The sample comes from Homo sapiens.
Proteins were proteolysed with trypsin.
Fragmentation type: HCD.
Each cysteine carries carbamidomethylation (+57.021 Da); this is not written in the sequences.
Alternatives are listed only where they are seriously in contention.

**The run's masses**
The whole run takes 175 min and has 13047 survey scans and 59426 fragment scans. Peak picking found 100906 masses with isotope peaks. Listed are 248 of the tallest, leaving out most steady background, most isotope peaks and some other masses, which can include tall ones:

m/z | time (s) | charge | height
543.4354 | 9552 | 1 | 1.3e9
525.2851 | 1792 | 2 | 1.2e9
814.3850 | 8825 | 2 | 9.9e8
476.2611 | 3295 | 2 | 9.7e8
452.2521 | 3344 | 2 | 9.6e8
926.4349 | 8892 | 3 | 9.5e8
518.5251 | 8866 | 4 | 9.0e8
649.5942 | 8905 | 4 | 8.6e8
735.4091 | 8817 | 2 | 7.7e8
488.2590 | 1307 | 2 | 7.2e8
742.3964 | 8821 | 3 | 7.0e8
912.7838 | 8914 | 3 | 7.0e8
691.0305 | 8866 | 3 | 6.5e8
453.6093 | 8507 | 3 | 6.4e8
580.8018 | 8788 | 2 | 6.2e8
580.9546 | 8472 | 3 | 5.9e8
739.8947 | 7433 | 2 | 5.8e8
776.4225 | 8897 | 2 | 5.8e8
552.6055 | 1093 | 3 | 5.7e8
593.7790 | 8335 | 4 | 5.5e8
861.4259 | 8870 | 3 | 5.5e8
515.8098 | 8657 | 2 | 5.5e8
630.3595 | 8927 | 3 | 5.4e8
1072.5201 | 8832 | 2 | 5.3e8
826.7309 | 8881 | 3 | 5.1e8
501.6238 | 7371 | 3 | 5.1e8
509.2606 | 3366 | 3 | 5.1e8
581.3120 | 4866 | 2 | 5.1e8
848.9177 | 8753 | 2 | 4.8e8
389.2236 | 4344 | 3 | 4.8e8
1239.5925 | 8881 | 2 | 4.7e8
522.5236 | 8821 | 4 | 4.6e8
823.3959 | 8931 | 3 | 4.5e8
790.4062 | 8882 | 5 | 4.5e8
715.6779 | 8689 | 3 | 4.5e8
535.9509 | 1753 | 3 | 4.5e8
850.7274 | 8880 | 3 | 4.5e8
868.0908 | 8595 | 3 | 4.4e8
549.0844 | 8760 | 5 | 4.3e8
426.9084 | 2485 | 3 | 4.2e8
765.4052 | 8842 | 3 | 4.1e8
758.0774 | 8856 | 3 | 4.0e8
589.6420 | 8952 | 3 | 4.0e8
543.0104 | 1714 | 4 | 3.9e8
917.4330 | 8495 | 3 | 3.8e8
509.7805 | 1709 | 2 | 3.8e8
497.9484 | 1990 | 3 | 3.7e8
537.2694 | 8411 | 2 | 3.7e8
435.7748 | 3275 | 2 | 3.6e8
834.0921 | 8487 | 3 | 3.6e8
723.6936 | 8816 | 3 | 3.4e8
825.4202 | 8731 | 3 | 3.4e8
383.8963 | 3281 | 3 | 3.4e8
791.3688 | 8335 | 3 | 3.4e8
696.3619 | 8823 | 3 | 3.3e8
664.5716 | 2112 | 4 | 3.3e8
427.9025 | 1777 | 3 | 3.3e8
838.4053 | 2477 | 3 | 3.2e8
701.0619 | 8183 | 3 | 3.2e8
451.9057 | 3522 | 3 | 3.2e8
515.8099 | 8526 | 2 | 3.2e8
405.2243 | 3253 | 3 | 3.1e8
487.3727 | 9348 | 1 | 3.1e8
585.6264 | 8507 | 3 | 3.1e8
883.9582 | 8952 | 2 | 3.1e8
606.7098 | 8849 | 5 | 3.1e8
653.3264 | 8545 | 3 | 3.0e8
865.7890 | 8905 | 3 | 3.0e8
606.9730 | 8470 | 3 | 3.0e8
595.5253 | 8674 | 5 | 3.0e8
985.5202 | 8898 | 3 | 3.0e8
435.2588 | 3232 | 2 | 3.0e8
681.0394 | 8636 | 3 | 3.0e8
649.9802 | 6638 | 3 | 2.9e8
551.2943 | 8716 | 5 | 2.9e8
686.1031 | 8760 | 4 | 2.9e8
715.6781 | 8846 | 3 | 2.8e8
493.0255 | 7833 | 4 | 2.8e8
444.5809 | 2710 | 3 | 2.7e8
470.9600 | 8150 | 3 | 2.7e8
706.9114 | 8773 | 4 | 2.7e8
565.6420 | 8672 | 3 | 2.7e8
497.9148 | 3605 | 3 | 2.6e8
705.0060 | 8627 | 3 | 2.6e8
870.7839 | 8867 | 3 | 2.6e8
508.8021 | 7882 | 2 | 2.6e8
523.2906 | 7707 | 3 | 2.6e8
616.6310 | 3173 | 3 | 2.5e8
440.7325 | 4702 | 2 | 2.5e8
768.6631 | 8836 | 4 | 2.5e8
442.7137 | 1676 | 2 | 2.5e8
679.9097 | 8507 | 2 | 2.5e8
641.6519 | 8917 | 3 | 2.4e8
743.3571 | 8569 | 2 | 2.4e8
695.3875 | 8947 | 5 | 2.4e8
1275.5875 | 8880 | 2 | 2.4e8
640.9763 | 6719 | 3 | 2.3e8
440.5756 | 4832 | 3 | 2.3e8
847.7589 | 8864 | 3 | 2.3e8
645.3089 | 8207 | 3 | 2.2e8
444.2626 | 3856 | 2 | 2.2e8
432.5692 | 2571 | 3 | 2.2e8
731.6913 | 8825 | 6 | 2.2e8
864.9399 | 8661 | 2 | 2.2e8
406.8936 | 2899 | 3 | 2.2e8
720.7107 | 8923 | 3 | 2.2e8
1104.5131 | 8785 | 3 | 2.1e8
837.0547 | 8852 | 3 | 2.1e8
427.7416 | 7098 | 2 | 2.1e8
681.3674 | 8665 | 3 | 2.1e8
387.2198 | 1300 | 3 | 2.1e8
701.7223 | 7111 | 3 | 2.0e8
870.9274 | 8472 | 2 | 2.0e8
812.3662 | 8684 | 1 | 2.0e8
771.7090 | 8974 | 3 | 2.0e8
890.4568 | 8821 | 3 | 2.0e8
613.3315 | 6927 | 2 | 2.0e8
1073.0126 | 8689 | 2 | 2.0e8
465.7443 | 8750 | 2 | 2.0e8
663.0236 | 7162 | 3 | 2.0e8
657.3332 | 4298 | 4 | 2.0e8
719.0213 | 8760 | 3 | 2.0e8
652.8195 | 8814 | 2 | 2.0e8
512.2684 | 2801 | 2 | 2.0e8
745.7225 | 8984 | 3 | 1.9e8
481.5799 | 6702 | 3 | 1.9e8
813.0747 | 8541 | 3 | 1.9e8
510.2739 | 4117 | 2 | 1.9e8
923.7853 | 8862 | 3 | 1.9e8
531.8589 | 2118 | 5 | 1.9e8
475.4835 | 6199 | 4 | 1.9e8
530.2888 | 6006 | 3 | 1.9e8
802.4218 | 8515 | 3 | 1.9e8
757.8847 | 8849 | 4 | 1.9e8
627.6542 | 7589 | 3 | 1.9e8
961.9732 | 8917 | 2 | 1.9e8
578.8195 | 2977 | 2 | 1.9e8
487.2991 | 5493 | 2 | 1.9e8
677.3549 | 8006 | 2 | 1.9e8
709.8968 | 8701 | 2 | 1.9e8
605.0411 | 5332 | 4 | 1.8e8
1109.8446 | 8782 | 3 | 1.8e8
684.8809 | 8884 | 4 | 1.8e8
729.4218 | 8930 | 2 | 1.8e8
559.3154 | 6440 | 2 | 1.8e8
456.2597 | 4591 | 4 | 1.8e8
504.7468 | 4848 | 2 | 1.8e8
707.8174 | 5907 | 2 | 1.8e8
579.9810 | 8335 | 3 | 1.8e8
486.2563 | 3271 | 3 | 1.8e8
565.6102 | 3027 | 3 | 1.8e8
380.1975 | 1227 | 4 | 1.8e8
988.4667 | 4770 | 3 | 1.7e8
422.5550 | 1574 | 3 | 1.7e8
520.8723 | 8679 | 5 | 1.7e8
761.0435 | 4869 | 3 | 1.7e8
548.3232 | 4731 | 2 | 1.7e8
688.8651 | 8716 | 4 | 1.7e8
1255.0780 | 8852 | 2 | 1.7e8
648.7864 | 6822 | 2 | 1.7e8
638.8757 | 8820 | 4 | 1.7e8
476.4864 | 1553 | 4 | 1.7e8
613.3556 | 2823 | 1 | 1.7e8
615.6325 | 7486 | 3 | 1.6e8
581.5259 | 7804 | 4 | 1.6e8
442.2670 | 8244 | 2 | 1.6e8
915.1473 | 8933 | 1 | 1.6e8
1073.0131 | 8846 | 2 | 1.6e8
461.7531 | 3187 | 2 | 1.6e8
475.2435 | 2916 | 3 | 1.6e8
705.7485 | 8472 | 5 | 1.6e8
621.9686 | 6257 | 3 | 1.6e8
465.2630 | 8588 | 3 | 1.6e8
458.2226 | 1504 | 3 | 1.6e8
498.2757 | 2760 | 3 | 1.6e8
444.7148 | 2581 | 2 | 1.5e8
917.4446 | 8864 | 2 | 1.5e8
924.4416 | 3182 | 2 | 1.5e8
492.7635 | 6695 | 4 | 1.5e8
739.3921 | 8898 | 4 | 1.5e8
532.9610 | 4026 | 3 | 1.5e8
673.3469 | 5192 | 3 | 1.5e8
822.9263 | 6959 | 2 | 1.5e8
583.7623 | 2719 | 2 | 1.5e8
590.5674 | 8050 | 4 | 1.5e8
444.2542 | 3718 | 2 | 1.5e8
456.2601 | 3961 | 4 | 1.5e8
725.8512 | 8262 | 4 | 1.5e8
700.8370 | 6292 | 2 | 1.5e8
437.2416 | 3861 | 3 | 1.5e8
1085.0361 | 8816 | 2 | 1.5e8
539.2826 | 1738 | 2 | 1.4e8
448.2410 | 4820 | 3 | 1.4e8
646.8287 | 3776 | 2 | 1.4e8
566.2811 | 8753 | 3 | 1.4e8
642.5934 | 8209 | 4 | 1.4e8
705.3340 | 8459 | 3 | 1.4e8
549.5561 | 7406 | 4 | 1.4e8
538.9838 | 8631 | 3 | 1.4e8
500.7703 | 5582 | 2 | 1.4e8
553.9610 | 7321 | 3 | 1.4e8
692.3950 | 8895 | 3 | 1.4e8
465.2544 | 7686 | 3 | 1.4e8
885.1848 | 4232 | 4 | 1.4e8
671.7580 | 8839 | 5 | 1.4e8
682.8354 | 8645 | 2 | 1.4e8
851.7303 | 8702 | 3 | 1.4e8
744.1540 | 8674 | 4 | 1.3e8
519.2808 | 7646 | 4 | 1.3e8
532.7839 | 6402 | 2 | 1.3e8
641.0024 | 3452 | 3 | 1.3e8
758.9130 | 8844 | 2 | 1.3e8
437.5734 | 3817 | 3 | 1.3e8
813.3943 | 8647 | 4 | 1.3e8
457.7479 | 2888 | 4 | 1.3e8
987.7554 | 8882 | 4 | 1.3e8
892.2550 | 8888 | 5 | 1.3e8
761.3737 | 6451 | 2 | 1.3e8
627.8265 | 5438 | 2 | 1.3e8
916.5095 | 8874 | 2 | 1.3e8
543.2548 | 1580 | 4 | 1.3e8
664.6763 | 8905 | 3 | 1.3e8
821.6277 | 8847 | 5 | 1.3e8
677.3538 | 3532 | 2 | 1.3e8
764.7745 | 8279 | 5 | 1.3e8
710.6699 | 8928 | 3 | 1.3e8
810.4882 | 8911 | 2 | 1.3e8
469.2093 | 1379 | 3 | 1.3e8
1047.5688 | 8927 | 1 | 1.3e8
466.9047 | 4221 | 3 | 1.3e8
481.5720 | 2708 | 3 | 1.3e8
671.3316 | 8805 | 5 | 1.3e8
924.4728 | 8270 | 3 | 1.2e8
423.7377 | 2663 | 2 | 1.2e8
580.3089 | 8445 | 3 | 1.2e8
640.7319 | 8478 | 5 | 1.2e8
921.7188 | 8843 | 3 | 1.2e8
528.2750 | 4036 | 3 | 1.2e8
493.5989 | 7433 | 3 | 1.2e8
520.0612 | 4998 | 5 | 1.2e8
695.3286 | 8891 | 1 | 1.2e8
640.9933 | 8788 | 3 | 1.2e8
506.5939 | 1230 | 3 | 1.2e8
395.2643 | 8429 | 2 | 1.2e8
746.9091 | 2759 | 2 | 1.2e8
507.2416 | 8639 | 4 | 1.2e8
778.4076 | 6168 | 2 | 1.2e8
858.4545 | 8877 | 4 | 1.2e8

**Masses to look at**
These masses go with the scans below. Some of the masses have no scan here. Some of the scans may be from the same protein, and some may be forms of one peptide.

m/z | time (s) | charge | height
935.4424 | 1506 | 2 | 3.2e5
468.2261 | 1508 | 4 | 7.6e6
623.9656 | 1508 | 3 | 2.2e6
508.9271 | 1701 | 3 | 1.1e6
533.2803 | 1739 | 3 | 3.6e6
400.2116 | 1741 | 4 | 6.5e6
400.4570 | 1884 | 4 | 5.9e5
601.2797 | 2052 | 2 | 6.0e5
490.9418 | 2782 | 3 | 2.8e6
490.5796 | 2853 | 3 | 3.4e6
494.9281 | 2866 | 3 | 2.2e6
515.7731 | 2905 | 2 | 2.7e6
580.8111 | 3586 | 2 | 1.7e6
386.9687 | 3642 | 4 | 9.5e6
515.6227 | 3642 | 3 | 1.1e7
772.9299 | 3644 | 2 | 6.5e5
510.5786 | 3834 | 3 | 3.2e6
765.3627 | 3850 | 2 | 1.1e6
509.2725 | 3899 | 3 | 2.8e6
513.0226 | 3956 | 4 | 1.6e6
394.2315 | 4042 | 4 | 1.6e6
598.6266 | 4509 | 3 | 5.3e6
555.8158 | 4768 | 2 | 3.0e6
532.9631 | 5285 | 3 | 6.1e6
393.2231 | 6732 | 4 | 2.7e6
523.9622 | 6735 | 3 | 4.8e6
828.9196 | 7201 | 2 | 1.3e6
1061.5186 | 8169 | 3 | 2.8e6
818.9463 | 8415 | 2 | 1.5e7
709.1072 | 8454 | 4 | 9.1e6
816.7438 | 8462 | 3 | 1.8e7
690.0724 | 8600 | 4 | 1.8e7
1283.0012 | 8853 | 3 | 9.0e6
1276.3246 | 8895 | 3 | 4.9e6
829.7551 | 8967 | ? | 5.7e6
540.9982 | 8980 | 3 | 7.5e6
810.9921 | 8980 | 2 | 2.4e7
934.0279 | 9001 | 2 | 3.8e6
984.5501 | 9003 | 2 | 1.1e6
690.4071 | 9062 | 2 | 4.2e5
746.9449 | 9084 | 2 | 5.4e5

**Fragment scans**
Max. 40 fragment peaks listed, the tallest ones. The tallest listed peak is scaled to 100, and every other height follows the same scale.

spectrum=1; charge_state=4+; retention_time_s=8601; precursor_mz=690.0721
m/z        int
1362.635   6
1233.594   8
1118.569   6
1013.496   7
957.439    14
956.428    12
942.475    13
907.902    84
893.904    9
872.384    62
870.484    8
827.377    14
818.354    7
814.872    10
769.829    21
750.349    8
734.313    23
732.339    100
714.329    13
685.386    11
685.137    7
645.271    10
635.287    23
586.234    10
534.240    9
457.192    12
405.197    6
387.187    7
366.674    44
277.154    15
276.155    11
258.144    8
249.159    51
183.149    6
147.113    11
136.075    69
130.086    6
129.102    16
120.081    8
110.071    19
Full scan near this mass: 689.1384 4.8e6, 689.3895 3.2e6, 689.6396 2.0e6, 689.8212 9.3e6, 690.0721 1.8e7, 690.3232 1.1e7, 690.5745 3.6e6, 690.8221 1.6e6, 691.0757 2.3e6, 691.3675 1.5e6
Assigned peaks: y1 = 147.113; y2 = 276.155; y3 = 405.197; y4 = 534.240; y5 = 635.287; y6 = 732.339; y6++ = 366.674; y8 = 942.475; y20+++ = 827.377; b2 = 277.154; b8 = 1118.569; b9 = 1233.594; b10 = 1362.635; b11++ = 750.349; b12++ = 814.872; b13++ = 872.384; b14++ = 907.902; b15++ = 956.428; y1-H2O = 129.102; y1-NH3 = 130.086; y2-H2O = 258.144; y3-H2O = 387.187; y6-H2O = 714.329; a2 = 249.159; int(PTEE) = 457.192; int(PTEEE) = 586.234; immonium H = 110.071; immonium F = 120.081; immonium Y = 136.075
Peptide call: YLFYRFLDDEHEDAPLPTEEEK with an M+1 precursor (99%)

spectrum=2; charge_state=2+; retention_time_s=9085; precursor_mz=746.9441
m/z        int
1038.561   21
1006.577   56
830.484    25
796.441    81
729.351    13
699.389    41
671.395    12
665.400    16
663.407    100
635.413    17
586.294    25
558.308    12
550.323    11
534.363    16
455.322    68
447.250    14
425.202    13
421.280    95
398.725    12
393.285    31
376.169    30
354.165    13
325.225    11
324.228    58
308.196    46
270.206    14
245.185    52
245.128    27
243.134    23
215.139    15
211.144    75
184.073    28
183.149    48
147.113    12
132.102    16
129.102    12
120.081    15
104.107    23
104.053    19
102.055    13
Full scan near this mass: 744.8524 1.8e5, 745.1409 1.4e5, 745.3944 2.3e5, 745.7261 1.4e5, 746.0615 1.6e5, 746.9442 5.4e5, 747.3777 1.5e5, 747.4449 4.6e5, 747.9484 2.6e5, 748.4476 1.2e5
Assigned peaks: y1 = 132.102; y2 = 245.185; y4 = 455.322; y7 = 830.484; b2 = 243.134; b5 = 550.323; b6 = 663.407; b9 = 1038.561; a2 = 215.139; a6 = 635.413; int(PPL) = 308.196; int(PLI) = 324.228; int(PFM) = 376.169; int(PPLI) = 421.280; int(PPLIPF) = 665.400; int(PLIPFM) = 699.389; immonium E = 102.055; immonium M = 104.053; immonium F = 120.081
Peptide call: LEPPLIPFMPLLI (99%)

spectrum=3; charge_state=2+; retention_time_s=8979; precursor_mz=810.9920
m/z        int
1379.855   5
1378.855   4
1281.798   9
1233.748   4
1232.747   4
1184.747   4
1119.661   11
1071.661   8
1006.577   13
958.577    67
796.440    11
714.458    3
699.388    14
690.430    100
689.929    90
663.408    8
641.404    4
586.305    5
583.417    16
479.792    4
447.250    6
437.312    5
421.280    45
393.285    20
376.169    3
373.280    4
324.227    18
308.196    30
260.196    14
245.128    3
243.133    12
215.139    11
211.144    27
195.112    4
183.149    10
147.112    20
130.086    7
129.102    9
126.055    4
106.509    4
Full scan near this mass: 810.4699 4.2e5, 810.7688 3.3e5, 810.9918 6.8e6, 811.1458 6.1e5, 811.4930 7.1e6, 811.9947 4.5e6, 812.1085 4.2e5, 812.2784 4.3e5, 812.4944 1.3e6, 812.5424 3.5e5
Against scan 2, the neutral mass is about 128.10 Da heavier. The peaks in common include that scan's b2 and b6. Moved by the same mass: scan 2's y1 to 260.196 (y2 here), y2 to 373.280 (y3 here), y4 to 583.417 (y5 here), y7 to 958.577 (y8 here).
Assigned peaks: y1 = 147.112; y2 = 260.196; y3 = 373.280; y5 = 583.417; y6 = 714.458; y8 = 958.577; y8++ = 479.792; y9 = 1071.661; y10 = 1184.747; y11 = 1281.798; y11++ = 641.404; y12 = 1378.855; y12++ = 689.929; b2 = 243.133; b6 = 663.408; y1-H2O = 129.102; y1-NH3 = 130.086; a2 = 215.139; int(PL-CO) = 183.149; int(PP) = 195.112; int(PL) = 211.144; int(PF) = 245.128; int(PPL) = 308.196; int(PLI) = 324.227; int(PFM) = 376.169; int(PPLI) = 421.280; int(PLLI) = 437.312; int(PFMPL) = 586.305; int(PLIPFM) = 699.388; y12++ 13C = 690.430; y12 13C = 1379.855
Peptide call: LEPPLIPFMPLLIK (99%)

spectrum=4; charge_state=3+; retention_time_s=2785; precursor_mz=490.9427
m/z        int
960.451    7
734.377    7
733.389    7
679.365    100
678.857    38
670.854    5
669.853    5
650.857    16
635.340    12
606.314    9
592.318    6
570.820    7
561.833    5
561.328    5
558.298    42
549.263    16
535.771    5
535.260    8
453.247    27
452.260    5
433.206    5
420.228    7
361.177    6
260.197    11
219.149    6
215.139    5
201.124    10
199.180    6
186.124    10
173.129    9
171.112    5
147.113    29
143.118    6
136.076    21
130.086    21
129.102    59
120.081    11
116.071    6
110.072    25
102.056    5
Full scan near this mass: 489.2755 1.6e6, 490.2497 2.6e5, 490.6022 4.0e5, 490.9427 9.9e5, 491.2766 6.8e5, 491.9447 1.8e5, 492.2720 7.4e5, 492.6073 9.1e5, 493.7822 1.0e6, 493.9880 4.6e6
Assigned peaks: y1 = 147.113; y2 = 260.197; y3 = 420.228; y7++ = 452.260; y9++ = 558.298; y11++ = 650.857; y12++ = 679.365; y12+++ = 453.247; b2 = 171.112; b11++ = 606.314; y1-H2O = 129.102; y1-NH3 = 130.086; y12-NH3++ = 670.854; a2 = 143.118; int(GK) = 186.124; immonium E = 102.056
Peptide call: IGGKPDRVVECIK (99%)

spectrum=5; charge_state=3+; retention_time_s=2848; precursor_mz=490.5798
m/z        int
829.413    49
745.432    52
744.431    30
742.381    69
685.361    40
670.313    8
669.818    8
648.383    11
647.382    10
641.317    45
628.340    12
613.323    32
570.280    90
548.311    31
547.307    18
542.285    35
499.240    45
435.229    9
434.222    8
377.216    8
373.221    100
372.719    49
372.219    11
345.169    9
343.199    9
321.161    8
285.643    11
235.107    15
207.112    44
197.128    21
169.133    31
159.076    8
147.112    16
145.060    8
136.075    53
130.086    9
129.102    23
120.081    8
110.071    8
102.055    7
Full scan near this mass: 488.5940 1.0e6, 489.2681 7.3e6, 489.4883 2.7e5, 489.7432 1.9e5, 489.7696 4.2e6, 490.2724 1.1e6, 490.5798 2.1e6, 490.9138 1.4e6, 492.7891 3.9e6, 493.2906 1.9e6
Assigned peaks: y3 = 343.199; y5 = 628.340; y6 = 685.361; y7 = 742.381; y8 = 829.413; b3 = 345.169; b5 = 499.240; b6 = 570.280; b6++ = 285.643; b7 = 641.317; b7++ = 321.161; b14++ = 669.818; a6 = 542.285; a7 = 613.323; immonium E = 102.055; b14++ 13C = 670.313
Peptide call: RMGPGAASGGERPNL (99%)

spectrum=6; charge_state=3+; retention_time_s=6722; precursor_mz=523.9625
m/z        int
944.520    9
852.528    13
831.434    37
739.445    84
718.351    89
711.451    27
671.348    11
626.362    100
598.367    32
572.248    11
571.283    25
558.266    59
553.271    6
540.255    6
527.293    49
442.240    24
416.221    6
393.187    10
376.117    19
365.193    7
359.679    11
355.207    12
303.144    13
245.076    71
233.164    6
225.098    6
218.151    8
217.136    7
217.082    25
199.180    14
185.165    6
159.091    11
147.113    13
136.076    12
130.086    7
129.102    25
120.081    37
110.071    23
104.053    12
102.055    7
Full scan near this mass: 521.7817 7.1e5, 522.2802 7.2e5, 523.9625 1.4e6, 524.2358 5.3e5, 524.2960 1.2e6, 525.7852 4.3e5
Assigned peaks: y1 = 147.113; y2 = 218.151; y3 = 355.207; y4 = 442.240; y5 = 571.283; y6 = 718.351; y6++ = 359.679; y7 = 831.434; y7++ = 416.221; y8 = 944.520; b5 = 527.293; b6 = 626.362; b7 = 739.445; b8 = 852.528; y1-H2O = 129.102; y1-NH3 = 130.086; y5-H2O = 553.271; a6 = 598.367; a7 = 711.451; int(ES) = 217.082; int(SH) = 225.098; immonium E = 102.055; immonium H = 110.071; immonium F = 120.081
Peptide call: RELAGVLIFESHAK (99%)

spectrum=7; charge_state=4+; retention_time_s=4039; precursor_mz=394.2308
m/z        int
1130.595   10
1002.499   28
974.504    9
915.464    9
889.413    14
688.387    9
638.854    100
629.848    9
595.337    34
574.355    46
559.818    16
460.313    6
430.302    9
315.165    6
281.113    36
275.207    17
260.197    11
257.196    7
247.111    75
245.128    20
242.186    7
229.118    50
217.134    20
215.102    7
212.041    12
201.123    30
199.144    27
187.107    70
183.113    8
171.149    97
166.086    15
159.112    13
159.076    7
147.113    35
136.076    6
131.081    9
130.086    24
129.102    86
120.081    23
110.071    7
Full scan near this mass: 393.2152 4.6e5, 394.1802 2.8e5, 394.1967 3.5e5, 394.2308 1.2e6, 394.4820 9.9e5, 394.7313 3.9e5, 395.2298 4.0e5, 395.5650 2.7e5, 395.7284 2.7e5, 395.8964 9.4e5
Assigned peaks: y1 = 147.113; y2 = 275.207; y9++ = 559.818; y10++ = 595.337; y11++ = 638.854; y12++ = 688.387; b2 = 199.144; y1-H2O = 129.102; y1-NH3 = 130.086; y2-H2O = 257.196; y11-H2O++ = 629.848; a2 = 171.149
Peptide call: VVVSASTREWAIKK (90%)

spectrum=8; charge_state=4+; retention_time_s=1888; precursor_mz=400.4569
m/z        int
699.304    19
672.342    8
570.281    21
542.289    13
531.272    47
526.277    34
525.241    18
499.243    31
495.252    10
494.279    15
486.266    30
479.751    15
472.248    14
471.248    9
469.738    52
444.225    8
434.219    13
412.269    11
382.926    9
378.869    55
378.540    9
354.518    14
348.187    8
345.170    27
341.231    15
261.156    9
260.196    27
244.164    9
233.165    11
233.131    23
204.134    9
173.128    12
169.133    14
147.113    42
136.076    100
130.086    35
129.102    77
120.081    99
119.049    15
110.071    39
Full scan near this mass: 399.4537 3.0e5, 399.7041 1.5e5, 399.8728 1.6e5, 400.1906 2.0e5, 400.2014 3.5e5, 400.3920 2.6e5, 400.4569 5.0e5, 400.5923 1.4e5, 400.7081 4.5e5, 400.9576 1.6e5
Compared with scan 5, the neutral mass is about 129.08 Da heavier. Recurring here: scan 5's b3, b5 and b6.
Assigned peaks: y1 = 147.113; y2 = 260.196; y9++ = 479.751; b3 = 345.170; b5 = 499.243; b6 = 570.281; y1-H2O = 129.102; y1-NH3 = 130.086; a5 = 471.248; a6 = 542.289
Peptide call: RMGPGAASGGERPN[Deamidated]LK (80%)

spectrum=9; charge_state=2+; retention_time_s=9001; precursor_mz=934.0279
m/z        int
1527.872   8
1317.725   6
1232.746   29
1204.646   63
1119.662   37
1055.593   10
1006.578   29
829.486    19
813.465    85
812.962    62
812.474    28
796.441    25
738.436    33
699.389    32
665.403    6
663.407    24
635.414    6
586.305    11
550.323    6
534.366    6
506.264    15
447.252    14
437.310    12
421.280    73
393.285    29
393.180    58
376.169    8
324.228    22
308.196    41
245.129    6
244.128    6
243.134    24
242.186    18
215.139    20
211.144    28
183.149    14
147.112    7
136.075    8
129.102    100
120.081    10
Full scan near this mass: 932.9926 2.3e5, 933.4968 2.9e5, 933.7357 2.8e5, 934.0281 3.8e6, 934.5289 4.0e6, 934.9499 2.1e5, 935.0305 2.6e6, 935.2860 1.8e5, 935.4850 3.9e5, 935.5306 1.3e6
Compared with scan 3, this peptide measures about 246.07 Da heavier. Recurring here: scan 3's b2 and b6. Shifted by that mass: scan 3's y1 to 393.180 (y3 here), y2 to 506.264 (y4 here), y5 to 829.486 (y7 here), y8 to 1204.646 (y10 here), y9 to 1317.725 (y11 here).
Assigned peaks: y3 = 393.180; y4 = 506.264; y7 = 829.486; y10 = 1204.646; y11 = 1317.725; y13 = 1527.872; y14++ = 812.962; b2 = 243.134; b5 = 550.323; b6 = 663.407; a2 = 215.139; a6 = 635.414; int(PPL) = 308.196; int(PLI) = 324.228; int(PFM) = 376.169; int(PPLI) = 421.280; int(PLLI) = 437.310; int(PFMPL) = 586.305; int(PPLIPF) = 665.403; int(PLIPFM) = 699.389; immonium F = 120.081; y14++ 13C = 813.465
Peptide call: LEPPLIPFMPLLIKDM (90%)

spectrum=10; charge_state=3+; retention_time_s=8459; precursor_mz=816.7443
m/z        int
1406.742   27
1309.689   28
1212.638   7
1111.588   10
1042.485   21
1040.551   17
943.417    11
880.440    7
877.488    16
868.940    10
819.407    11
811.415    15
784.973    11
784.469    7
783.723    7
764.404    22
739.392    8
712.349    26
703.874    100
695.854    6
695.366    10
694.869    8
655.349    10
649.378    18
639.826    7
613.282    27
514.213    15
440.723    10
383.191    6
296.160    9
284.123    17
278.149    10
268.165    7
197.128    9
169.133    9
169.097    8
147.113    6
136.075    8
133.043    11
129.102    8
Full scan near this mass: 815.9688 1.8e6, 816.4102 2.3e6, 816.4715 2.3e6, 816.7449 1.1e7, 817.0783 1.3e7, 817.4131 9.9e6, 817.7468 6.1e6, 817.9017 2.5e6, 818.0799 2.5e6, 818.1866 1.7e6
Assigned peaks: y1 = 147.113; y5 = 649.378; y6 = 764.404; y7 = 877.488; y8 = 1040.551; y9 = 1111.588; y10 = 1212.638; y11 = 1309.689; y11++ = 655.349; y12 = 1406.742; y12++ = 703.874; y13++ = 739.392; y14++ = 819.407; y15++ = 868.940; y21+++ = 783.723; b2 = 197.128; b3 = 268.165; b4 = 383.191; b6 = 613.282; b7 = 712.349; b8 = 811.415; b10 = 1042.485; y1-H2O = 129.102; y12-H2O++ = 694.869; y12-NH3++ = 695.366; a2 = 169.133; int(PA) = 169.097; int(PPT-H2O) = 278.149; int(PAD) = 284.123; int(PPT) = 296.160; int(PADTE) = 514.213; immonium C(cam) = 133.043; immonium Y = 136.075
Peptide call: VPADTEVVCAPPTAYIDFARQK (98%)

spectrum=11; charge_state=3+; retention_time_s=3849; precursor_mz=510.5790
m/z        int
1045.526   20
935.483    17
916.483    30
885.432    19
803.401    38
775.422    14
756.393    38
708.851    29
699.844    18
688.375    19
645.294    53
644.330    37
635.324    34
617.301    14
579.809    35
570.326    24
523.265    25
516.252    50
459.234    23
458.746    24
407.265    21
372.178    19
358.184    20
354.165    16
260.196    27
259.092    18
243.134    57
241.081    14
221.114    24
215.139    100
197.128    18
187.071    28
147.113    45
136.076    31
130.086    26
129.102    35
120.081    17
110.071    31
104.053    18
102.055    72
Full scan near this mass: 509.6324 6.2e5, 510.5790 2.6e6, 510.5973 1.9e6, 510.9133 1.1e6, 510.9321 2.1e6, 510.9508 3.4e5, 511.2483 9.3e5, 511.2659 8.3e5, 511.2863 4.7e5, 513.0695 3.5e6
Assigned peaks: y1 = 147.113; y2 = 260.196; y3 = 407.265; y4 = 570.326; y6 = 756.393; y7 = 885.432; b3 = 358.184; b4 = 459.234; b5 = 516.252; b6 = 645.294; y1-H2O = 129.102; y1-NH3 = 130.086; b4-H2O++ = 221.114; a6 = 617.301; immonium E = 102.055; immonium F = 120.081; immonium Y = 136.076
Peptide call: RSNTGEEGEYFLK (99%)

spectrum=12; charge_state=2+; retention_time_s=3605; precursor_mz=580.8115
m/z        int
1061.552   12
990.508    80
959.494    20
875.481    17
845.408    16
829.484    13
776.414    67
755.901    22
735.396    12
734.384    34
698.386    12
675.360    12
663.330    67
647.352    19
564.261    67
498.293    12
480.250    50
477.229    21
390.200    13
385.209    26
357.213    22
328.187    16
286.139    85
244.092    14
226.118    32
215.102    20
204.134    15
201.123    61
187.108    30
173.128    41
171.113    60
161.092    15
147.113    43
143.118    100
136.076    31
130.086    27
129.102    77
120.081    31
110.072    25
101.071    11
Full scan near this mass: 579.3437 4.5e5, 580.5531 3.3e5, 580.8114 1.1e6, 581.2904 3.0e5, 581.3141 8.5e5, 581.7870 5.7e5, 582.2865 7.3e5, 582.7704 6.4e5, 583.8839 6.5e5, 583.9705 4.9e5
Assigned peaks: y1 = 147.113; y2 = 204.134; y4 = 390.200; y5 = 477.229; y6 = 564.261; y7 = 663.330; y8 = 776.414; y9 = 875.481; y10 = 990.508; b2 = 171.113; b3 = 286.139; b4 = 385.209; b5 = 498.293; y1-H2O = 129.102; y1-NH3 = 130.086; y2-NH3 = 187.108; a2 = 143.118; a4 = 357.213; int(VD) = 215.102; int(GEG) = 244.092; int(DVL) = 328.187
Peptide call: AVDVLVSSGEGK (99%)

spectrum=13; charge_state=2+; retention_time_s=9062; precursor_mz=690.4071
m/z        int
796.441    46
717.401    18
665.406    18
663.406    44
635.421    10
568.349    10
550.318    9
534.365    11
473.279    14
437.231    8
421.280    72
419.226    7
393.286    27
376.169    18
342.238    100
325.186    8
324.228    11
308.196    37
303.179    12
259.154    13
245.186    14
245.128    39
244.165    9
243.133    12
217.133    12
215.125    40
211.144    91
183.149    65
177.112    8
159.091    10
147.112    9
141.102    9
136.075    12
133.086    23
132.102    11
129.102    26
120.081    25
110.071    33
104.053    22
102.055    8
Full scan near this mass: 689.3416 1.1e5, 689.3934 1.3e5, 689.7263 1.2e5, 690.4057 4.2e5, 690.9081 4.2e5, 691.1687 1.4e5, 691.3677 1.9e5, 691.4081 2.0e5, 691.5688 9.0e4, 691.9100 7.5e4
Against scan 2, this peptide measures about 113.07 Da lighter. Shared peaks include scan 2's b2, b5, b6, y1 and y2. Shifted by that mass: that scan's y4 to 342.238 (y3 here), y7 to 717.401 (y6 here).
Assigned peaks: y1 = 132.102; y2 = 245.186; y3 = 342.238; y4 = 473.279; y6 = 717.401; b2 = 243.133; b5 = 550.318; b6 = 663.406; y3-H2O = 324.228; b4-H2O = 419.226; int(PPL) = 308.196; int(PFM) = 376.169; int(PPLI) = 421.280; int(PLIPF) = 568.349; immonium E = 102.055; immonium M = 104.053; immonium F = 120.081
Peptide call: LEPPLIPFMPLL (90%)

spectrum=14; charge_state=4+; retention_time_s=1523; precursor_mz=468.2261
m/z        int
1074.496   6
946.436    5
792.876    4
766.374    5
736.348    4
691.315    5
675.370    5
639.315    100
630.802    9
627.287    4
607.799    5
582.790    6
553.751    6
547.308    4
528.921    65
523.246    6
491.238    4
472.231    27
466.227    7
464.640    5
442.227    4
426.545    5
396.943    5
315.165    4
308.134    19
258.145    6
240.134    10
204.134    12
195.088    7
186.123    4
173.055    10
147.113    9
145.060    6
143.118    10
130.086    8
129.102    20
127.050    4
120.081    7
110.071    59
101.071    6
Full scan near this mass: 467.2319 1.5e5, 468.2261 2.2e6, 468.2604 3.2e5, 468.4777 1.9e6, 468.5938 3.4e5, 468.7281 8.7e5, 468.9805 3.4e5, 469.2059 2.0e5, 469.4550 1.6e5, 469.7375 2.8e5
Assigned peaks: y1 = 147.113; y2 = 204.134; y4++ = 240.134; y7 = 766.374; y11++ = 582.790; y12++ = 639.315; y12+++ = 426.545; y13+++ = 472.231; y14++ = 736.348; y14+++ = 491.238; y15++ = 792.876; y15+++ = 528.921; y15++++ = 396.943; b2 = 173.055; y1-H2O = 129.102; y1-NH3 = 130.086; y2-H2O = 186.123; y3-NH3 = 315.165; y12-NH3++ = 630.802; a2 = 145.060; a3 = 258.145; int(GH) = 195.088; int(P[Oxidation]GH) = 308.134; immonium Q = 101.071; immonium H = 110.071; immonium F = 120.081
Peptide call: DGLP[Oxidation]GHP[Oxidation]GQRGETGFQGK (90%)

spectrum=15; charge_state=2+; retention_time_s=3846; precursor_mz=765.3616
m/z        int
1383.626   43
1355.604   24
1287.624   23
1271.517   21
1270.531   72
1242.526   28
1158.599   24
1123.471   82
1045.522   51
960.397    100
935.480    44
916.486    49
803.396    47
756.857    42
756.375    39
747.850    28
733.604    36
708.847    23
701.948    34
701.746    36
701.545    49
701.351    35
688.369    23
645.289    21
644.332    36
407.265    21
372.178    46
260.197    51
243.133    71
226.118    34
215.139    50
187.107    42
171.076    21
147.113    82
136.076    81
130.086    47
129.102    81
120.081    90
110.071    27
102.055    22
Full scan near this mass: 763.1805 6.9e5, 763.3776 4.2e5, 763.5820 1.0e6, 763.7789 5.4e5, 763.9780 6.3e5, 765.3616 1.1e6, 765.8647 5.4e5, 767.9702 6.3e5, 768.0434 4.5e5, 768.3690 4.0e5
The same neutral mass as scan 11, in a different charge state and at about the same time. Recurring here: that scan's b6, y1, y2 and y3.
Assigned peaks: y1 = 147.113; y2 = 260.197; y3 = 407.265; b6 = 645.289; b9 = 960.397; b10 = 1123.471; b11 = 1270.531; b12 = 1383.626; y1-H2O = 129.102; y1-NH3 = 130.086; y12-H2O = 1355.604; prec-NH3++ = 756.857; immonium E = 102.055; immonium F = 120.081; immonium Y = 136.076
Peptide call: RSNTGEEGEYFLK (90%)

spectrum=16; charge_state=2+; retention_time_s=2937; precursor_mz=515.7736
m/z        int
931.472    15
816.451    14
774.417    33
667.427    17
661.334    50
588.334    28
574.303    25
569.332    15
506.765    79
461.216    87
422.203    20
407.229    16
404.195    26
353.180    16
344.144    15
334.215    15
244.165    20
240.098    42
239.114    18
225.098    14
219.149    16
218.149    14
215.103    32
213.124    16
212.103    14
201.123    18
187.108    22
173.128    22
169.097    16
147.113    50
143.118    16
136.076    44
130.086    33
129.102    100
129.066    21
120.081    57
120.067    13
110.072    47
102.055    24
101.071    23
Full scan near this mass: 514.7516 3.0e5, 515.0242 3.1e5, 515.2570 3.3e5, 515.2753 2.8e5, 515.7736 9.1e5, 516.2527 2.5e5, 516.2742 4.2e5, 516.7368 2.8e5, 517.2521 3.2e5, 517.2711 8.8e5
Assigned peaks: y1 = 147.113; y3 = 404.195; y4 = 461.216; y5 = 574.303; y6 = 661.334; y7 = 774.417; y1-H2O = 129.102; y1-NH3 = 130.086; b2-H2O = 239.114; b2-NH3 = 240.098; b3-NH3 = 353.180; a1 = 101.071; prec-H2O++ = 506.765; int(LS-CO) = 173.128; int(LS) = 201.123
Peptide call: QQLSIGPCK (90%)

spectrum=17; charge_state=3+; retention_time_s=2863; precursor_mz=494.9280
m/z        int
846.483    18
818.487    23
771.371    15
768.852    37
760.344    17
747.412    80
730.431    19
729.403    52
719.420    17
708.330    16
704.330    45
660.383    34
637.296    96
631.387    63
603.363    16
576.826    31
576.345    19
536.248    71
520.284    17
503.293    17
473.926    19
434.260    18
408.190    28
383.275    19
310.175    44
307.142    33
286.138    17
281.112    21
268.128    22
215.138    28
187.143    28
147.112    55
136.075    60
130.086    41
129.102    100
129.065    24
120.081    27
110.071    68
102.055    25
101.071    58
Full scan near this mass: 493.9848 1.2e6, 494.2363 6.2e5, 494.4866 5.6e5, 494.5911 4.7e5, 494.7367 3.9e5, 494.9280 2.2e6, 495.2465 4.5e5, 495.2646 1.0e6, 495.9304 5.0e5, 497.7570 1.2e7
Assigned peaks: y1 = 147.112; y2 = 307.142; y3 = 408.190; y5 = 536.248; y6 = 637.296; b3 = 383.275; b5 = 603.363; b6 = 660.383; b7 = 747.412; b8 = 846.483; y1-H2O = 129.102; y1-NH3 = 130.086; b7-H2O = 729.403; a7 = 719.420; a8 = 818.487; int(GA-CO) = 101.071; int(GA) = 129.065; immonium Y = 136.075
Peptide call: RIIYGGSVTGATCK (99%)

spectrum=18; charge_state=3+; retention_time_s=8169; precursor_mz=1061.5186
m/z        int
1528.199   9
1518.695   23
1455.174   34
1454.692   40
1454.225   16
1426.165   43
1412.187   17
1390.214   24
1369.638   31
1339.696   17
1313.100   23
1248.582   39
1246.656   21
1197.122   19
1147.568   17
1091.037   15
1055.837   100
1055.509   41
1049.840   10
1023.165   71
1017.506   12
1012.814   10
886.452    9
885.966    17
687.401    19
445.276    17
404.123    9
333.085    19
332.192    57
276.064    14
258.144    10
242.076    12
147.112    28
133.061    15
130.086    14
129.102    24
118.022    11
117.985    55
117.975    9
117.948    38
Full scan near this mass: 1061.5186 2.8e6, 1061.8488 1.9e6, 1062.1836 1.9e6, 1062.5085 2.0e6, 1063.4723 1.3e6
Assigned peaks: y1 = 147.112; y3 = 332.192; y4 = 445.276; y6 = 687.401; y15++ = 885.966; y19++ = 1091.037; y21++ = 1197.122; y22++ = 1246.656; y23++ = 1339.696; y24++ = 1390.214; y26++ = 1454.225; b2 = 276.064; b3 = 333.085; b4 = 404.123; b22++ = 1248.582; b23++ = 1313.100; b24++ = 1369.638; b25++ = 1426.165; b26++ = 1454.692; b27++ = 1518.695; y1-H2O = 129.102; y1-NH3 = 130.086; y2-NH3 = 258.144; prec-H2O+++ = 1055.509; prec-NH3+++ = 1055.837
Peptide call: DCGATWVVLGHSERRHVFGESDELIGQK (99%)

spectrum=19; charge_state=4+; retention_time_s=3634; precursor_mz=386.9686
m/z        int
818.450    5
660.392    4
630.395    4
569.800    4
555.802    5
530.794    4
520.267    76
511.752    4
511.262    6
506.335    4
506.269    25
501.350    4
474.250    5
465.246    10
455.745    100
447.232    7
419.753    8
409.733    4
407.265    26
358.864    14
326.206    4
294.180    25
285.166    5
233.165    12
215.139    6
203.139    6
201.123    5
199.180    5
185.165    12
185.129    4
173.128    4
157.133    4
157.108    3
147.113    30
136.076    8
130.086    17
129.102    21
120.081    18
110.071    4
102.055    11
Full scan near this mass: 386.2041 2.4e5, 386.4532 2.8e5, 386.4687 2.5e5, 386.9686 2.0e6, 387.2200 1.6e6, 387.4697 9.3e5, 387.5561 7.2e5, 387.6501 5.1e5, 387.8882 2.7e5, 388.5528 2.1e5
Assigned peaks: y1 = 147.113; y2 = 294.180; y3 = 407.265; y4 = 506.335; b2 = 285.166; b5++ = 326.206; b8++ = 455.745; b9++ = 520.267; b10++ = 569.800; y1-H2O = 129.102; y1-NH3 = 130.086; b8-NH3++ = 447.232; b9-H2O++ = 511.262; b9-NH3++ = 511.752; immonium E = 102.055; immonium F = 120.081
Peptide call: RQPIRGSDEVLFK (99%)

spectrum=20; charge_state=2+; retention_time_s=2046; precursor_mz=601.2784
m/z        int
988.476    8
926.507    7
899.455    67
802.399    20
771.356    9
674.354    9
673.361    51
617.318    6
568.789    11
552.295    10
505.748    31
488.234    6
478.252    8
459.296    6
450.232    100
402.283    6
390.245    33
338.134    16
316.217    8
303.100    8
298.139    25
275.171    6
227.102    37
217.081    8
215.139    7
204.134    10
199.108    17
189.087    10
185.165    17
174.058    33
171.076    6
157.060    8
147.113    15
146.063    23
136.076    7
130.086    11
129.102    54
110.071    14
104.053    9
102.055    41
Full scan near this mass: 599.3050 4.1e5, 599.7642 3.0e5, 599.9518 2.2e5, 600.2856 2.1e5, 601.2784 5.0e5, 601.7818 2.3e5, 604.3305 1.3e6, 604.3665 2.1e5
Assigned peaks: y1 = 147.113; y3 = 390.245; y6 = 673.361; y7 = 802.399; y8 = 899.455; y8++ = 450.232; b1 = 174.058; b2 = 303.100; y1-H2O = 129.102; y1-NH3 = 130.086; y9-H2O++ = 505.748; a1 = 146.063; int(EP-CO) = 199.108; int(EP) = 227.102; int(PEA) = 298.139; immonium E = 102.055; immonium M = 104.053
Peptide call: [Acetyl]-MEPEAPDSRK (99%)

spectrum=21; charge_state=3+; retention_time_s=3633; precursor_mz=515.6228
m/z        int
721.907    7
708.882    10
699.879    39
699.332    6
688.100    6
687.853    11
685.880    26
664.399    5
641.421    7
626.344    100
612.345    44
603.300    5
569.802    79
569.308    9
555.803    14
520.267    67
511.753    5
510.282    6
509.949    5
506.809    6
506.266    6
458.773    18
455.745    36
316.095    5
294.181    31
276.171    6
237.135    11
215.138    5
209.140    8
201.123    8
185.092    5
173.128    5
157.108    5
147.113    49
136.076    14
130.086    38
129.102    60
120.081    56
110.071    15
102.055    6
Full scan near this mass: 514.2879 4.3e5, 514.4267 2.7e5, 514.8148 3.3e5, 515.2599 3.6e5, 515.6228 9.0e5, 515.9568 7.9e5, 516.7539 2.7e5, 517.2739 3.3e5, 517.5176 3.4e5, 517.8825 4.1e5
Same neutral mass as scan 19, in a different charge state and at about the same time. The peaks in common include scan 19's b8++, b9++, b10++, y1 and y2.
Assigned peaks: y1 = 147.113; y2 = 294.181; b8++ = 455.745; b9++ = 520.267; b10++ = 569.802; b11++ = 626.344; b12++ = 699.879; y1-H2O = 129.102; y1-NH3 = 130.086; y2-H2O = 276.171; y12-H2O++ = 685.880; b9-NH3++ = 511.753; prec-NH3+++ = 509.949; immonium E = 102.055; immonium F = 120.081; prec-NH3+++ 13C = 510.282
Peptide call: RQPIRGSDEVLFK (90%)

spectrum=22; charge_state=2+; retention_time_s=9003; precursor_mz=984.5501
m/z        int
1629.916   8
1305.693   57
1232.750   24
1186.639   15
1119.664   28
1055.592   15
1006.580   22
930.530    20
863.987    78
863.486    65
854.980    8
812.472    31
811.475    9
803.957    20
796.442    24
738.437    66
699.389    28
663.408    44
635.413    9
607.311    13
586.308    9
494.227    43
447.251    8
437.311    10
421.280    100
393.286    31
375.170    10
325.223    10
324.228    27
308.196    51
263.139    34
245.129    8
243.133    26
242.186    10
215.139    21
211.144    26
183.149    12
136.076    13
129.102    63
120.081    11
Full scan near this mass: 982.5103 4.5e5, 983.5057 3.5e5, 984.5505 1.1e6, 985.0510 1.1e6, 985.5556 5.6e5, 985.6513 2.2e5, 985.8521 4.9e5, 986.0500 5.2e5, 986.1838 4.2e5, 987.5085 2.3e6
Relative to scan 9, the neutral mass is about 101.04 Da heavier. The peaks in common include that scan's b2 and b6. Moved by the same mass, divided by the ion's charge: that scan's y3 to 494.227 (y4 here), y4 to 607.311 (y5 here), y7 to 930.530 (y8 here), y10 to 1305.693 (y11 here), y14++ to 863.486 (y15++ here).
Assigned peaks: y4 = 494.227; y5 = 607.311; y8 = 930.530; y11 = 1305.693; y15++ = 863.486; b2 = 243.133; b6 = 663.408; y15-NH3++ = 854.980; a2 = 215.139; a6 = 635.413; int(PPL) = 308.196; int(PLI) = 324.228; int(KDM) = 375.170; int(PPLI) = 421.280; int(PLLI) = 437.311; int(PFMPL) = 586.308; int(PLIPFM) = 699.389; immonium F = 120.081; y15++ 13C = 863.987
Peptide call: LEPPLIPFMPLLIKDMT (90%)

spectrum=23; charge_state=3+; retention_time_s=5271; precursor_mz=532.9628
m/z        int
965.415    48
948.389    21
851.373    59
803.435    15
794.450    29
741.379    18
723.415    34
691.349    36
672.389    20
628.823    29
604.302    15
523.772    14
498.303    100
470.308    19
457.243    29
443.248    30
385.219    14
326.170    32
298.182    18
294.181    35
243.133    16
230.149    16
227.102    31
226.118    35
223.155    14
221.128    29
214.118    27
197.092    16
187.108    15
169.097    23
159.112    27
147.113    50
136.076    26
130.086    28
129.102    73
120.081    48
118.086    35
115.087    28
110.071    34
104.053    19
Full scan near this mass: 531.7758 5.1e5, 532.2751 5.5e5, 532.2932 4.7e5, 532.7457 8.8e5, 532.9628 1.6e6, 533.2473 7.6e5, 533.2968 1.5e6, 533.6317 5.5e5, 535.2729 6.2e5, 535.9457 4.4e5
Assigned peaks: y1 = 118.086; y4 = 443.248; y6 = 672.389; y7 = 803.435; b3 = 385.219; b4 = 498.303; b5++ = 298.182; b6 = 723.415; b7 = 794.450; b2-NH3++ = 120.081; a4 = 470.308; int(PEV) = 326.170; immonium M = 104.053
Peptide call: VREIPQAMTKPEVV (99%)

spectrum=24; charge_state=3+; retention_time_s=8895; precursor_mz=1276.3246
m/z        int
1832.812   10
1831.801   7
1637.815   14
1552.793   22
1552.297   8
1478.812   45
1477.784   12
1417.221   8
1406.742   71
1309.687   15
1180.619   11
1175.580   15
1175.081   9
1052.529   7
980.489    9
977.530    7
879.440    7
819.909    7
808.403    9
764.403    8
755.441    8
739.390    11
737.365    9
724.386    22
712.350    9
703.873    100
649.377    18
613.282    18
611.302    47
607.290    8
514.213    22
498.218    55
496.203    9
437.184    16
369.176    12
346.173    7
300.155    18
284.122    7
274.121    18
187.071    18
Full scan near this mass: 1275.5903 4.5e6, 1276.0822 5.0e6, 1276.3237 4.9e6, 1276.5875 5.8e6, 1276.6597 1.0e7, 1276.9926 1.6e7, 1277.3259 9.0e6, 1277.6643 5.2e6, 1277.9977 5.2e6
Compared with scan 10, this peptide measures about 1378.74 Da heavier. The peaks in common include that scan's y5, y6, y11, y12, y12++ and y13++.
Assigned peaks: y5 = 649.377; y6 = 764.403; y11 = 1309.687; y12 = 1406.742; y12++ = 703.873; y13 = 1477.784; y13++ = 739.390; y14 = 1637.815; y21++ = 1175.081; y29++ = 1552.297; b4 = 369.176; b5 = 498.218; b6 = 611.302; b7 = 724.386; b12 = 1180.619; b15 = 1478.812; b10-H2O = 977.530; int(GE) = 187.071; int(PAD) = 284.122; int(LGE) = 300.155; int(PADTE) = 514.213; int(PADTEV) = 613.282; y21++ 13C = 1175.580; y29++ 13C = 1552.793
Peptide call: [Gln->pyro-Glu]-QSLGELIGTLNAAKVPADTEVVCAPPTAYIDFARQK (90%)
Further peaks fit a co-eluting peptide: LCYVALDFEQEMATAASSSSLEK/2 at m/z 1275.59, with b2 = 274.121; b3 = 437.184; b5 = 607.290; y7 = 737.365; y8 = 808.403; y9 = 879.440; y10 = 980.489

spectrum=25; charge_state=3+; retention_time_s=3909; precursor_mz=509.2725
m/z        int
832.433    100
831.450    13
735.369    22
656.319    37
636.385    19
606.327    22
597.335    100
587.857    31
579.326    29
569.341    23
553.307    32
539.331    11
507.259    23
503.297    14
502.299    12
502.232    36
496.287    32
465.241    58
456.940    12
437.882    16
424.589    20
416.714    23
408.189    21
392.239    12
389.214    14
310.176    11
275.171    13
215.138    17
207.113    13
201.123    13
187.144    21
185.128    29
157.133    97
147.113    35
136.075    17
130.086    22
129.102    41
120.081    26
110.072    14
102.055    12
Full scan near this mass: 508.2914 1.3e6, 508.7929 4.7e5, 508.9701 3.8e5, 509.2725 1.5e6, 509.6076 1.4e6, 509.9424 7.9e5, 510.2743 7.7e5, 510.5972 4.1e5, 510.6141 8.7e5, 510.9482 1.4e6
Assigned peaks: y1 = 147.113; y3 = 408.189; y4 = 507.259; y5 = 606.327; y6 = 735.369; y7++ = 416.714; y8++ = 465.241; b4 = 496.287; b5 = 597.335; y1-H2O = 129.102; y1-NH3 = 130.086; b5-H2O = 579.326; a5 = 569.341; immonium E = 102.055
Peptide call: RPLETPPEVVCTK (99%)

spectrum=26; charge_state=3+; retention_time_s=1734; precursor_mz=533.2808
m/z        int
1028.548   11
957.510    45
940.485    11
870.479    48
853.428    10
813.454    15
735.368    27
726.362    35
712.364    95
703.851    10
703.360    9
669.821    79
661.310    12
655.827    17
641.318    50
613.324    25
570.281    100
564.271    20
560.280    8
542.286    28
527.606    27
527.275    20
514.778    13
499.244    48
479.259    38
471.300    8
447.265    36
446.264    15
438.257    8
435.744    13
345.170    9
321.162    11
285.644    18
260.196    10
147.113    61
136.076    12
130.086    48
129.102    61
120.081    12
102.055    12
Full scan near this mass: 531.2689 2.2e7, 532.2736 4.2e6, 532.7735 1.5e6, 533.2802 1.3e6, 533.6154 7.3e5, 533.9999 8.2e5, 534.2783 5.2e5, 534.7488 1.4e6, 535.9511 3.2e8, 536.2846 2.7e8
Compared with scan 5, this peptide measures about 128.10 Da heavier. Recurring here: that scan's b3, b5, b6, b6++, b7, b7++ and b14++. Moved by the same mass: scan 5's y6 to 813.454 (y7 here), y7 to 870.479 (y8 here), y8 to 957.510 (y9 here).
Assigned peaks: y1 = 147.113; y2 = 260.196; y7 = 813.454; y8 = 870.479; y8++ = 435.744; y9 = 957.510; y9++ = 479.259; y10 = 1028.548; y10++ = 514.778; b3 = 345.170; b5 = 499.244; b6 = 570.281; b6++ = 285.644; b7 = 641.318; b7++ = 321.162; b12++ = 564.271; b14++ = 669.821; b15++ = 726.362; y1-H2O = 129.102; y1-NH3 = 130.086; y9-NH3 = 940.485; y15-H2O++ = 712.364; b14-NH3++ = 661.310; a6 = 542.286; a7 = 613.324; prec-H2O+++ = 527.275; prec-NH3+++ = 527.606; immonium E = 102.055
Peptide call: RMGPGAASGGERPNLK (99%)

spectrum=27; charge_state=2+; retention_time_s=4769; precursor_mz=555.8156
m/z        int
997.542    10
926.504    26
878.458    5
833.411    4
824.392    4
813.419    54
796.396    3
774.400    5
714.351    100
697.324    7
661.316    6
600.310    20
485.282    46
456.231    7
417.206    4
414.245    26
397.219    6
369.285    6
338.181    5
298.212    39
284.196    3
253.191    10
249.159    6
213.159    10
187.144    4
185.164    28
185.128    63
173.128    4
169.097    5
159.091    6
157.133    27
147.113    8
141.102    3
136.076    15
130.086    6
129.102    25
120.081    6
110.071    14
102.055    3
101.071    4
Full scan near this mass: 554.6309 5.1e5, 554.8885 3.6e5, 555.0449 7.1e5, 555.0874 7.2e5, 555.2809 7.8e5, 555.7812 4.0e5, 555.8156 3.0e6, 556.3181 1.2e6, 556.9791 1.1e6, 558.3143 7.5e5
Assigned peaks: y4 = 414.245; y5 = 485.282; y6 = 600.310; y7 = 714.351; y8 = 813.419; y9 = 926.504; y10 = 997.542; b2 = 185.128; b3 = 298.212; y4-NH3 = 397.219; y7-NH3 = 697.324; y8-NH3 = 796.396; a2 = 157.133; int(AP-CO) = 141.102; int(AP) = 169.097; int(LV-CO) = 185.164; int(LV) = 213.159; int(ALV) = 284.196
Peptide call: LALVNDAPRAA (99%)

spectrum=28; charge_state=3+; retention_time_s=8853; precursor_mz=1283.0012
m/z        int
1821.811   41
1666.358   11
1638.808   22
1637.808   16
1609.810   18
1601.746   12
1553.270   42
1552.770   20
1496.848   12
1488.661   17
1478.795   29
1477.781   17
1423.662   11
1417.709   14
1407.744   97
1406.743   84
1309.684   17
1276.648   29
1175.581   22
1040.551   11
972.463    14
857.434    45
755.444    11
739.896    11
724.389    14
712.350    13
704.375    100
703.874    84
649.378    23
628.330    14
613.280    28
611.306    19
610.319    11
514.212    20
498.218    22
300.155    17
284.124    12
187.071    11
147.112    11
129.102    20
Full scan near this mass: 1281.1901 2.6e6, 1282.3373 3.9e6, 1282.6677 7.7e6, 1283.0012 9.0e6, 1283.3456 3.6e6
Assigned peaks: y1 = 147.112; y5 = 649.378; y8 = 1040.551; y11 = 1309.684; y12 = 1406.743; y12++ = 703.874; y13 = 1477.781; y14 = 1637.808; b6 = 628.330; y1-H2O = 129.102; b5-NH3 = 498.218; b6-H2O = 610.319; b6-NH3 = 611.306; b7-NH3 = 724.389; prec-NH3+++ = 1276.648; int(GE) = 187.071; int(PAD) = 284.124; int(LGE) = 300.155; int(PADTE) = 514.212; int(PADTEV) = 613.280; y12++ 13C = 704.375; y12 13C = 1407.744; y13 13C = 1478.795; y14 13C = 1638.808
Peptide call: QSLGELIGTLN[Deamidated]AAKVPADTEVVCAPPTAYIDFARQK with an M+2 precursor (75%); alternatively QSLGELIGTLNAAKVPADTEVVCAPPTAYIDFARQK with an M+3 precursor (15%)
Deamidation and a 13C precursor both add about 1 Da.

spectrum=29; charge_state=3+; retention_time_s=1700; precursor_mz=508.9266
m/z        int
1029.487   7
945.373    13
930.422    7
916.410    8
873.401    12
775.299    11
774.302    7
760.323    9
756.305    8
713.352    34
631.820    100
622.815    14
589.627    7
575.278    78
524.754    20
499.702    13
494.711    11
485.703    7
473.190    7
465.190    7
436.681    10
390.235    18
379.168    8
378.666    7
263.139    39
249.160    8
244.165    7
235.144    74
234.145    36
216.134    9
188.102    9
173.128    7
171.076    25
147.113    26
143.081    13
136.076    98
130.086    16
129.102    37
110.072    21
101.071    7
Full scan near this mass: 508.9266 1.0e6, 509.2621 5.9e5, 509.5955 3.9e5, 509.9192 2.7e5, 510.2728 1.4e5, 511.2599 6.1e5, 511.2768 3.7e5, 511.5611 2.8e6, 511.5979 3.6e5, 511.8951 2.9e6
Assigned peaks: y1 = 147.113; y2 = 234.145; y4 = 390.235; y11++ = 524.754; y12++ = 575.278; y13++ = 631.820; y14++ = 713.352; b2 = 263.139; y1-H2O = 129.102; y1-NH3 = 130.086; y2-H2O = 216.134; y13-H2O++ = 622.815; a2 = 235.144; immonium Y = 136.076
Peptide call: VYITGGRGSEN[Deamidated]GVSK (95%)

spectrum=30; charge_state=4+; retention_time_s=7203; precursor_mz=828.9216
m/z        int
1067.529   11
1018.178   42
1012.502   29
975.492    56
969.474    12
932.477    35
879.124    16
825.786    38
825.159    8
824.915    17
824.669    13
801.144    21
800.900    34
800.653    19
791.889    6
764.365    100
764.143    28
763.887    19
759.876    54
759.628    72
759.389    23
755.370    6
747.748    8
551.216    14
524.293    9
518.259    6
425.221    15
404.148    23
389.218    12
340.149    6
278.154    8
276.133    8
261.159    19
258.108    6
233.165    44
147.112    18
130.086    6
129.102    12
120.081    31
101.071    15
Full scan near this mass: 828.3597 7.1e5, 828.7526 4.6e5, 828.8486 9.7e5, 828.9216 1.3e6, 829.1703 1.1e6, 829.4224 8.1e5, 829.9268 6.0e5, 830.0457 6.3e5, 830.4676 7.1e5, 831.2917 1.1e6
Assigned peaks: y1 = 147.112; y20+++ = 747.748; y22+++ = 825.786; y23+++ = 879.124; y24+++ = 932.477; y25+++ = 975.492; y26+++ = 1018.178; y26++++ = 763.887; y27++++ = 800.653; b2 = 261.159; b3 = 389.218; b4 = 518.259; y1-H2O = 129.102; y1-NH3 = 130.086; b16-H2O++ = 969.474; a2 = 233.165; prec-NH3++++ = 824.669; immonium Q = 101.071; immonium F = 120.081; y26++++ 13C = 764.143; y27++++ 13C = 800.900; y27++++ 13C2 = 801.144; prec-NH3++++ 13C = 824.915; prec-NH3++++ 13C2 = 825.159
Peptide call: LFQECCPHSTDRVVLIGGKPDRVVECIK (90%)

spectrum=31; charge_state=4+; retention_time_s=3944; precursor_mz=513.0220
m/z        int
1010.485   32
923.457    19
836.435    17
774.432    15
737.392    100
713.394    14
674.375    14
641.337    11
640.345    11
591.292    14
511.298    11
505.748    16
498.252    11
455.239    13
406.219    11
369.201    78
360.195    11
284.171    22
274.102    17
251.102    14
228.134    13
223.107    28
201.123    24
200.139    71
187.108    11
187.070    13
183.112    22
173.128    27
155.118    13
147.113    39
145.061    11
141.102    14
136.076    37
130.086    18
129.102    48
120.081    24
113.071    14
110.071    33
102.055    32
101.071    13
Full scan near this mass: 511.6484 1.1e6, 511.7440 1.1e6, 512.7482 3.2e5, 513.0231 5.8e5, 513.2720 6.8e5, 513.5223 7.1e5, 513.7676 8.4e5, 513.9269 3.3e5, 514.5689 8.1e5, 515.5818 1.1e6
Assigned peaks: y1 = 147.113; y2 = 284.171; y4 = 511.298; y5 = 640.345; y6 = 737.392; y6++ = 369.201; y8 = 923.457; y9 = 1010.485; y9++ = 505.748; b2 = 228.134; b5 = 641.337; y1-H2O = 129.102; y1-NH3 = 130.086; y6-H2O++ = 360.195; a2 = 200.139; int(SG) = 145.061; int(VT-CO) = 173.128; int(VT-H2O) = 183.112; int(GE) = 187.070; int(VS) = 187.108; int(VT) = 201.123; int(SGE) = 274.102; int(PEQVH) = 591.292; immonium Q = 101.071; immonium E = 102.055; immonium H = 110.071
Peptide call: NLQERVVTVSGEPEQVHK (99%)

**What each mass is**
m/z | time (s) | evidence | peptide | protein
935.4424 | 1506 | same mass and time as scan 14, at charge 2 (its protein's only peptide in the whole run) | DGLP[Oxidation]GHP[Oxidation]GQRGETGFQGK | COL5A1 (or a close relative) (rests on one peptide)
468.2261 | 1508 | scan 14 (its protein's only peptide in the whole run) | DGLP[Oxidation]GHP[Oxidation]GQRGETGFQGK | COL5A1 (or a close relative) (rests on one peptide)
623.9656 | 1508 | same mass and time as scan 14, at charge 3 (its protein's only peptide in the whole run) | DGLP[Oxidation]GHP[Oxidation]GQRGETGFQGK | COL5A1 (or a close relative) (rests on one peptide)
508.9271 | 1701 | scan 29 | VYITGGRGSEN[Deamidated]GVSK | ENC1
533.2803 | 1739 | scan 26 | RMGPGAASGGERPNLK | RAB1B
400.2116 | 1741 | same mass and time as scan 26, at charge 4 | RMGPGAASGGERPNLK | RAB1B
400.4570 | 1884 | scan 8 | RMGPGAASGGERPN[Deamidated]LK (uncertain) | RAB1B, if the peptide is right
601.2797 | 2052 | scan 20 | [Acetyl]-MEPEAPDSRK | NOVA2
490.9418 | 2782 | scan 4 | IGGKPDRVVECIK | HNRNPK
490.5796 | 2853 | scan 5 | RMGPGAASGGERPNL | RAB1B
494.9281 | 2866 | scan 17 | RIIYGGSVTGATCK | TPI1
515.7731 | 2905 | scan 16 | QQLSIGPCK | AGAP1
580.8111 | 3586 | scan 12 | AVDVLVSSGEGK | PA2G4
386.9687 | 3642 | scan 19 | RQPIRGSDEVLFK | RAPGEF4
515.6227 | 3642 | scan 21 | RQPIRGSDEVLFK | RAPGEF4
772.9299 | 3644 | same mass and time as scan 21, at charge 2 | RQPIRGSDEVLFK | RAPGEF4
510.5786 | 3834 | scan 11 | RSNTGEEGEYFLK | NOVA2
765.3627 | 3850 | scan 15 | RSNTGEEGEYFLK | NOVA2
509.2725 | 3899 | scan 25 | RPLETPPEVVCTK | NOVA2
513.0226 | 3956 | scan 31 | NLQERVVTVSGEPEQVHK | NOVA2
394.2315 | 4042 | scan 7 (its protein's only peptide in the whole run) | VVVSASTREWAIKK | MRPL18 (rests on one peptide)
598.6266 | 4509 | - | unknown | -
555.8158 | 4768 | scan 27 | LALVNDAPRAA | RAPGEF4 (or a close relative)
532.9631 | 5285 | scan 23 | VREIPQAMTKPEVV | NOVA2
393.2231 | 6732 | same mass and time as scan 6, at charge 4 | RELAGVLIFESHAK | RAPGEF4
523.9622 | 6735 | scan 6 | RELAGVLIFESHAK | RAPGEF4
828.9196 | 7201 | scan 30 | LFQECCPHSTDRVVLIGGKPDRVVECIK | HNRNPK
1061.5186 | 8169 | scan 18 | DCGATWVVLGHSERRHVFGESDELIGQK | TPI1
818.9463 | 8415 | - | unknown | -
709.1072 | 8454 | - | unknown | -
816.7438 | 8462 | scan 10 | VPADTEVVCAPPTAYIDFARQK | TPI1
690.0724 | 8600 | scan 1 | YLFYRFLDDEHEDAPLPTEEEK with an M+1 precursor | RAPGEF4
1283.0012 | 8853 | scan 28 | QSLGELIGTLN[Deamidated]AAKVPADTEVVCAPPTAYIDFARQK with an M+2 precursor (uncertain) | TPI1
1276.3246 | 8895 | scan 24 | [Gln->pyro-Glu]-QSLGELIGTLNAAKVPADTEVVCAPPTAYIDFARQK | TPI1
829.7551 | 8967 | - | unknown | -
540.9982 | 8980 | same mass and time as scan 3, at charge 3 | LEPPLIPFMPLLIK | RAPGEF4
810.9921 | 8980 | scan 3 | LEPPLIPFMPLLIK | RAPGEF4
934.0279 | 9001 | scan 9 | LEPPLIPFMPLLIKDM | RAPGEF4
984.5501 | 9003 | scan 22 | LEPPLIPFMPLLIKDMT | RAPGEF4
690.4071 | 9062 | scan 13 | LEPPLIPFMPLL | RAPGEF4
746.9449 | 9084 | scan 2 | LEPPLIPFMPLLI | RAPGEF4

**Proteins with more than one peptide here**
- Scans 1, 2, 3, 6, 9, 13, 19, 21, 22 and 27: 9 peptides of Rap guanine nucleotide exchange factor 4 (RAPGEF4, Q8WZA2). These scans cover residues 284-305, 366-379, 424-434, 661-673 and 916-932 of its 1011 residues. 1 of the peptides could also come from a close relative.
- Scans 4 and 30: 2 peptides of Heterogeneous nuclear ribonucleoprotein K (HNRNPK, P61978). These scans cover residues 180-207 of its 463 residues.
- Scans 5 and 26: 2 peptides of Ras-related protein Rab-1B (RAB1B, Q9H0U4). These scans cover residues 172-187 of its 201 residues. Scan 8 may belong here too.
- Scans 10, 17, 18, 24 and 28: 4 peptides of Triosephosphate isomerase (TPI1, P60174). These scans cover residues 20-55, 86-113 and 206-219 of its 249 residues.
- Scans 11, 15, 20, 23, 25 and 31: 5 peptides of RNA-binding protein Nova-2 (NOVA2, Q9UNW9). These scans cover residues 1-36, 103-116 and 174-191 of its 492 residues.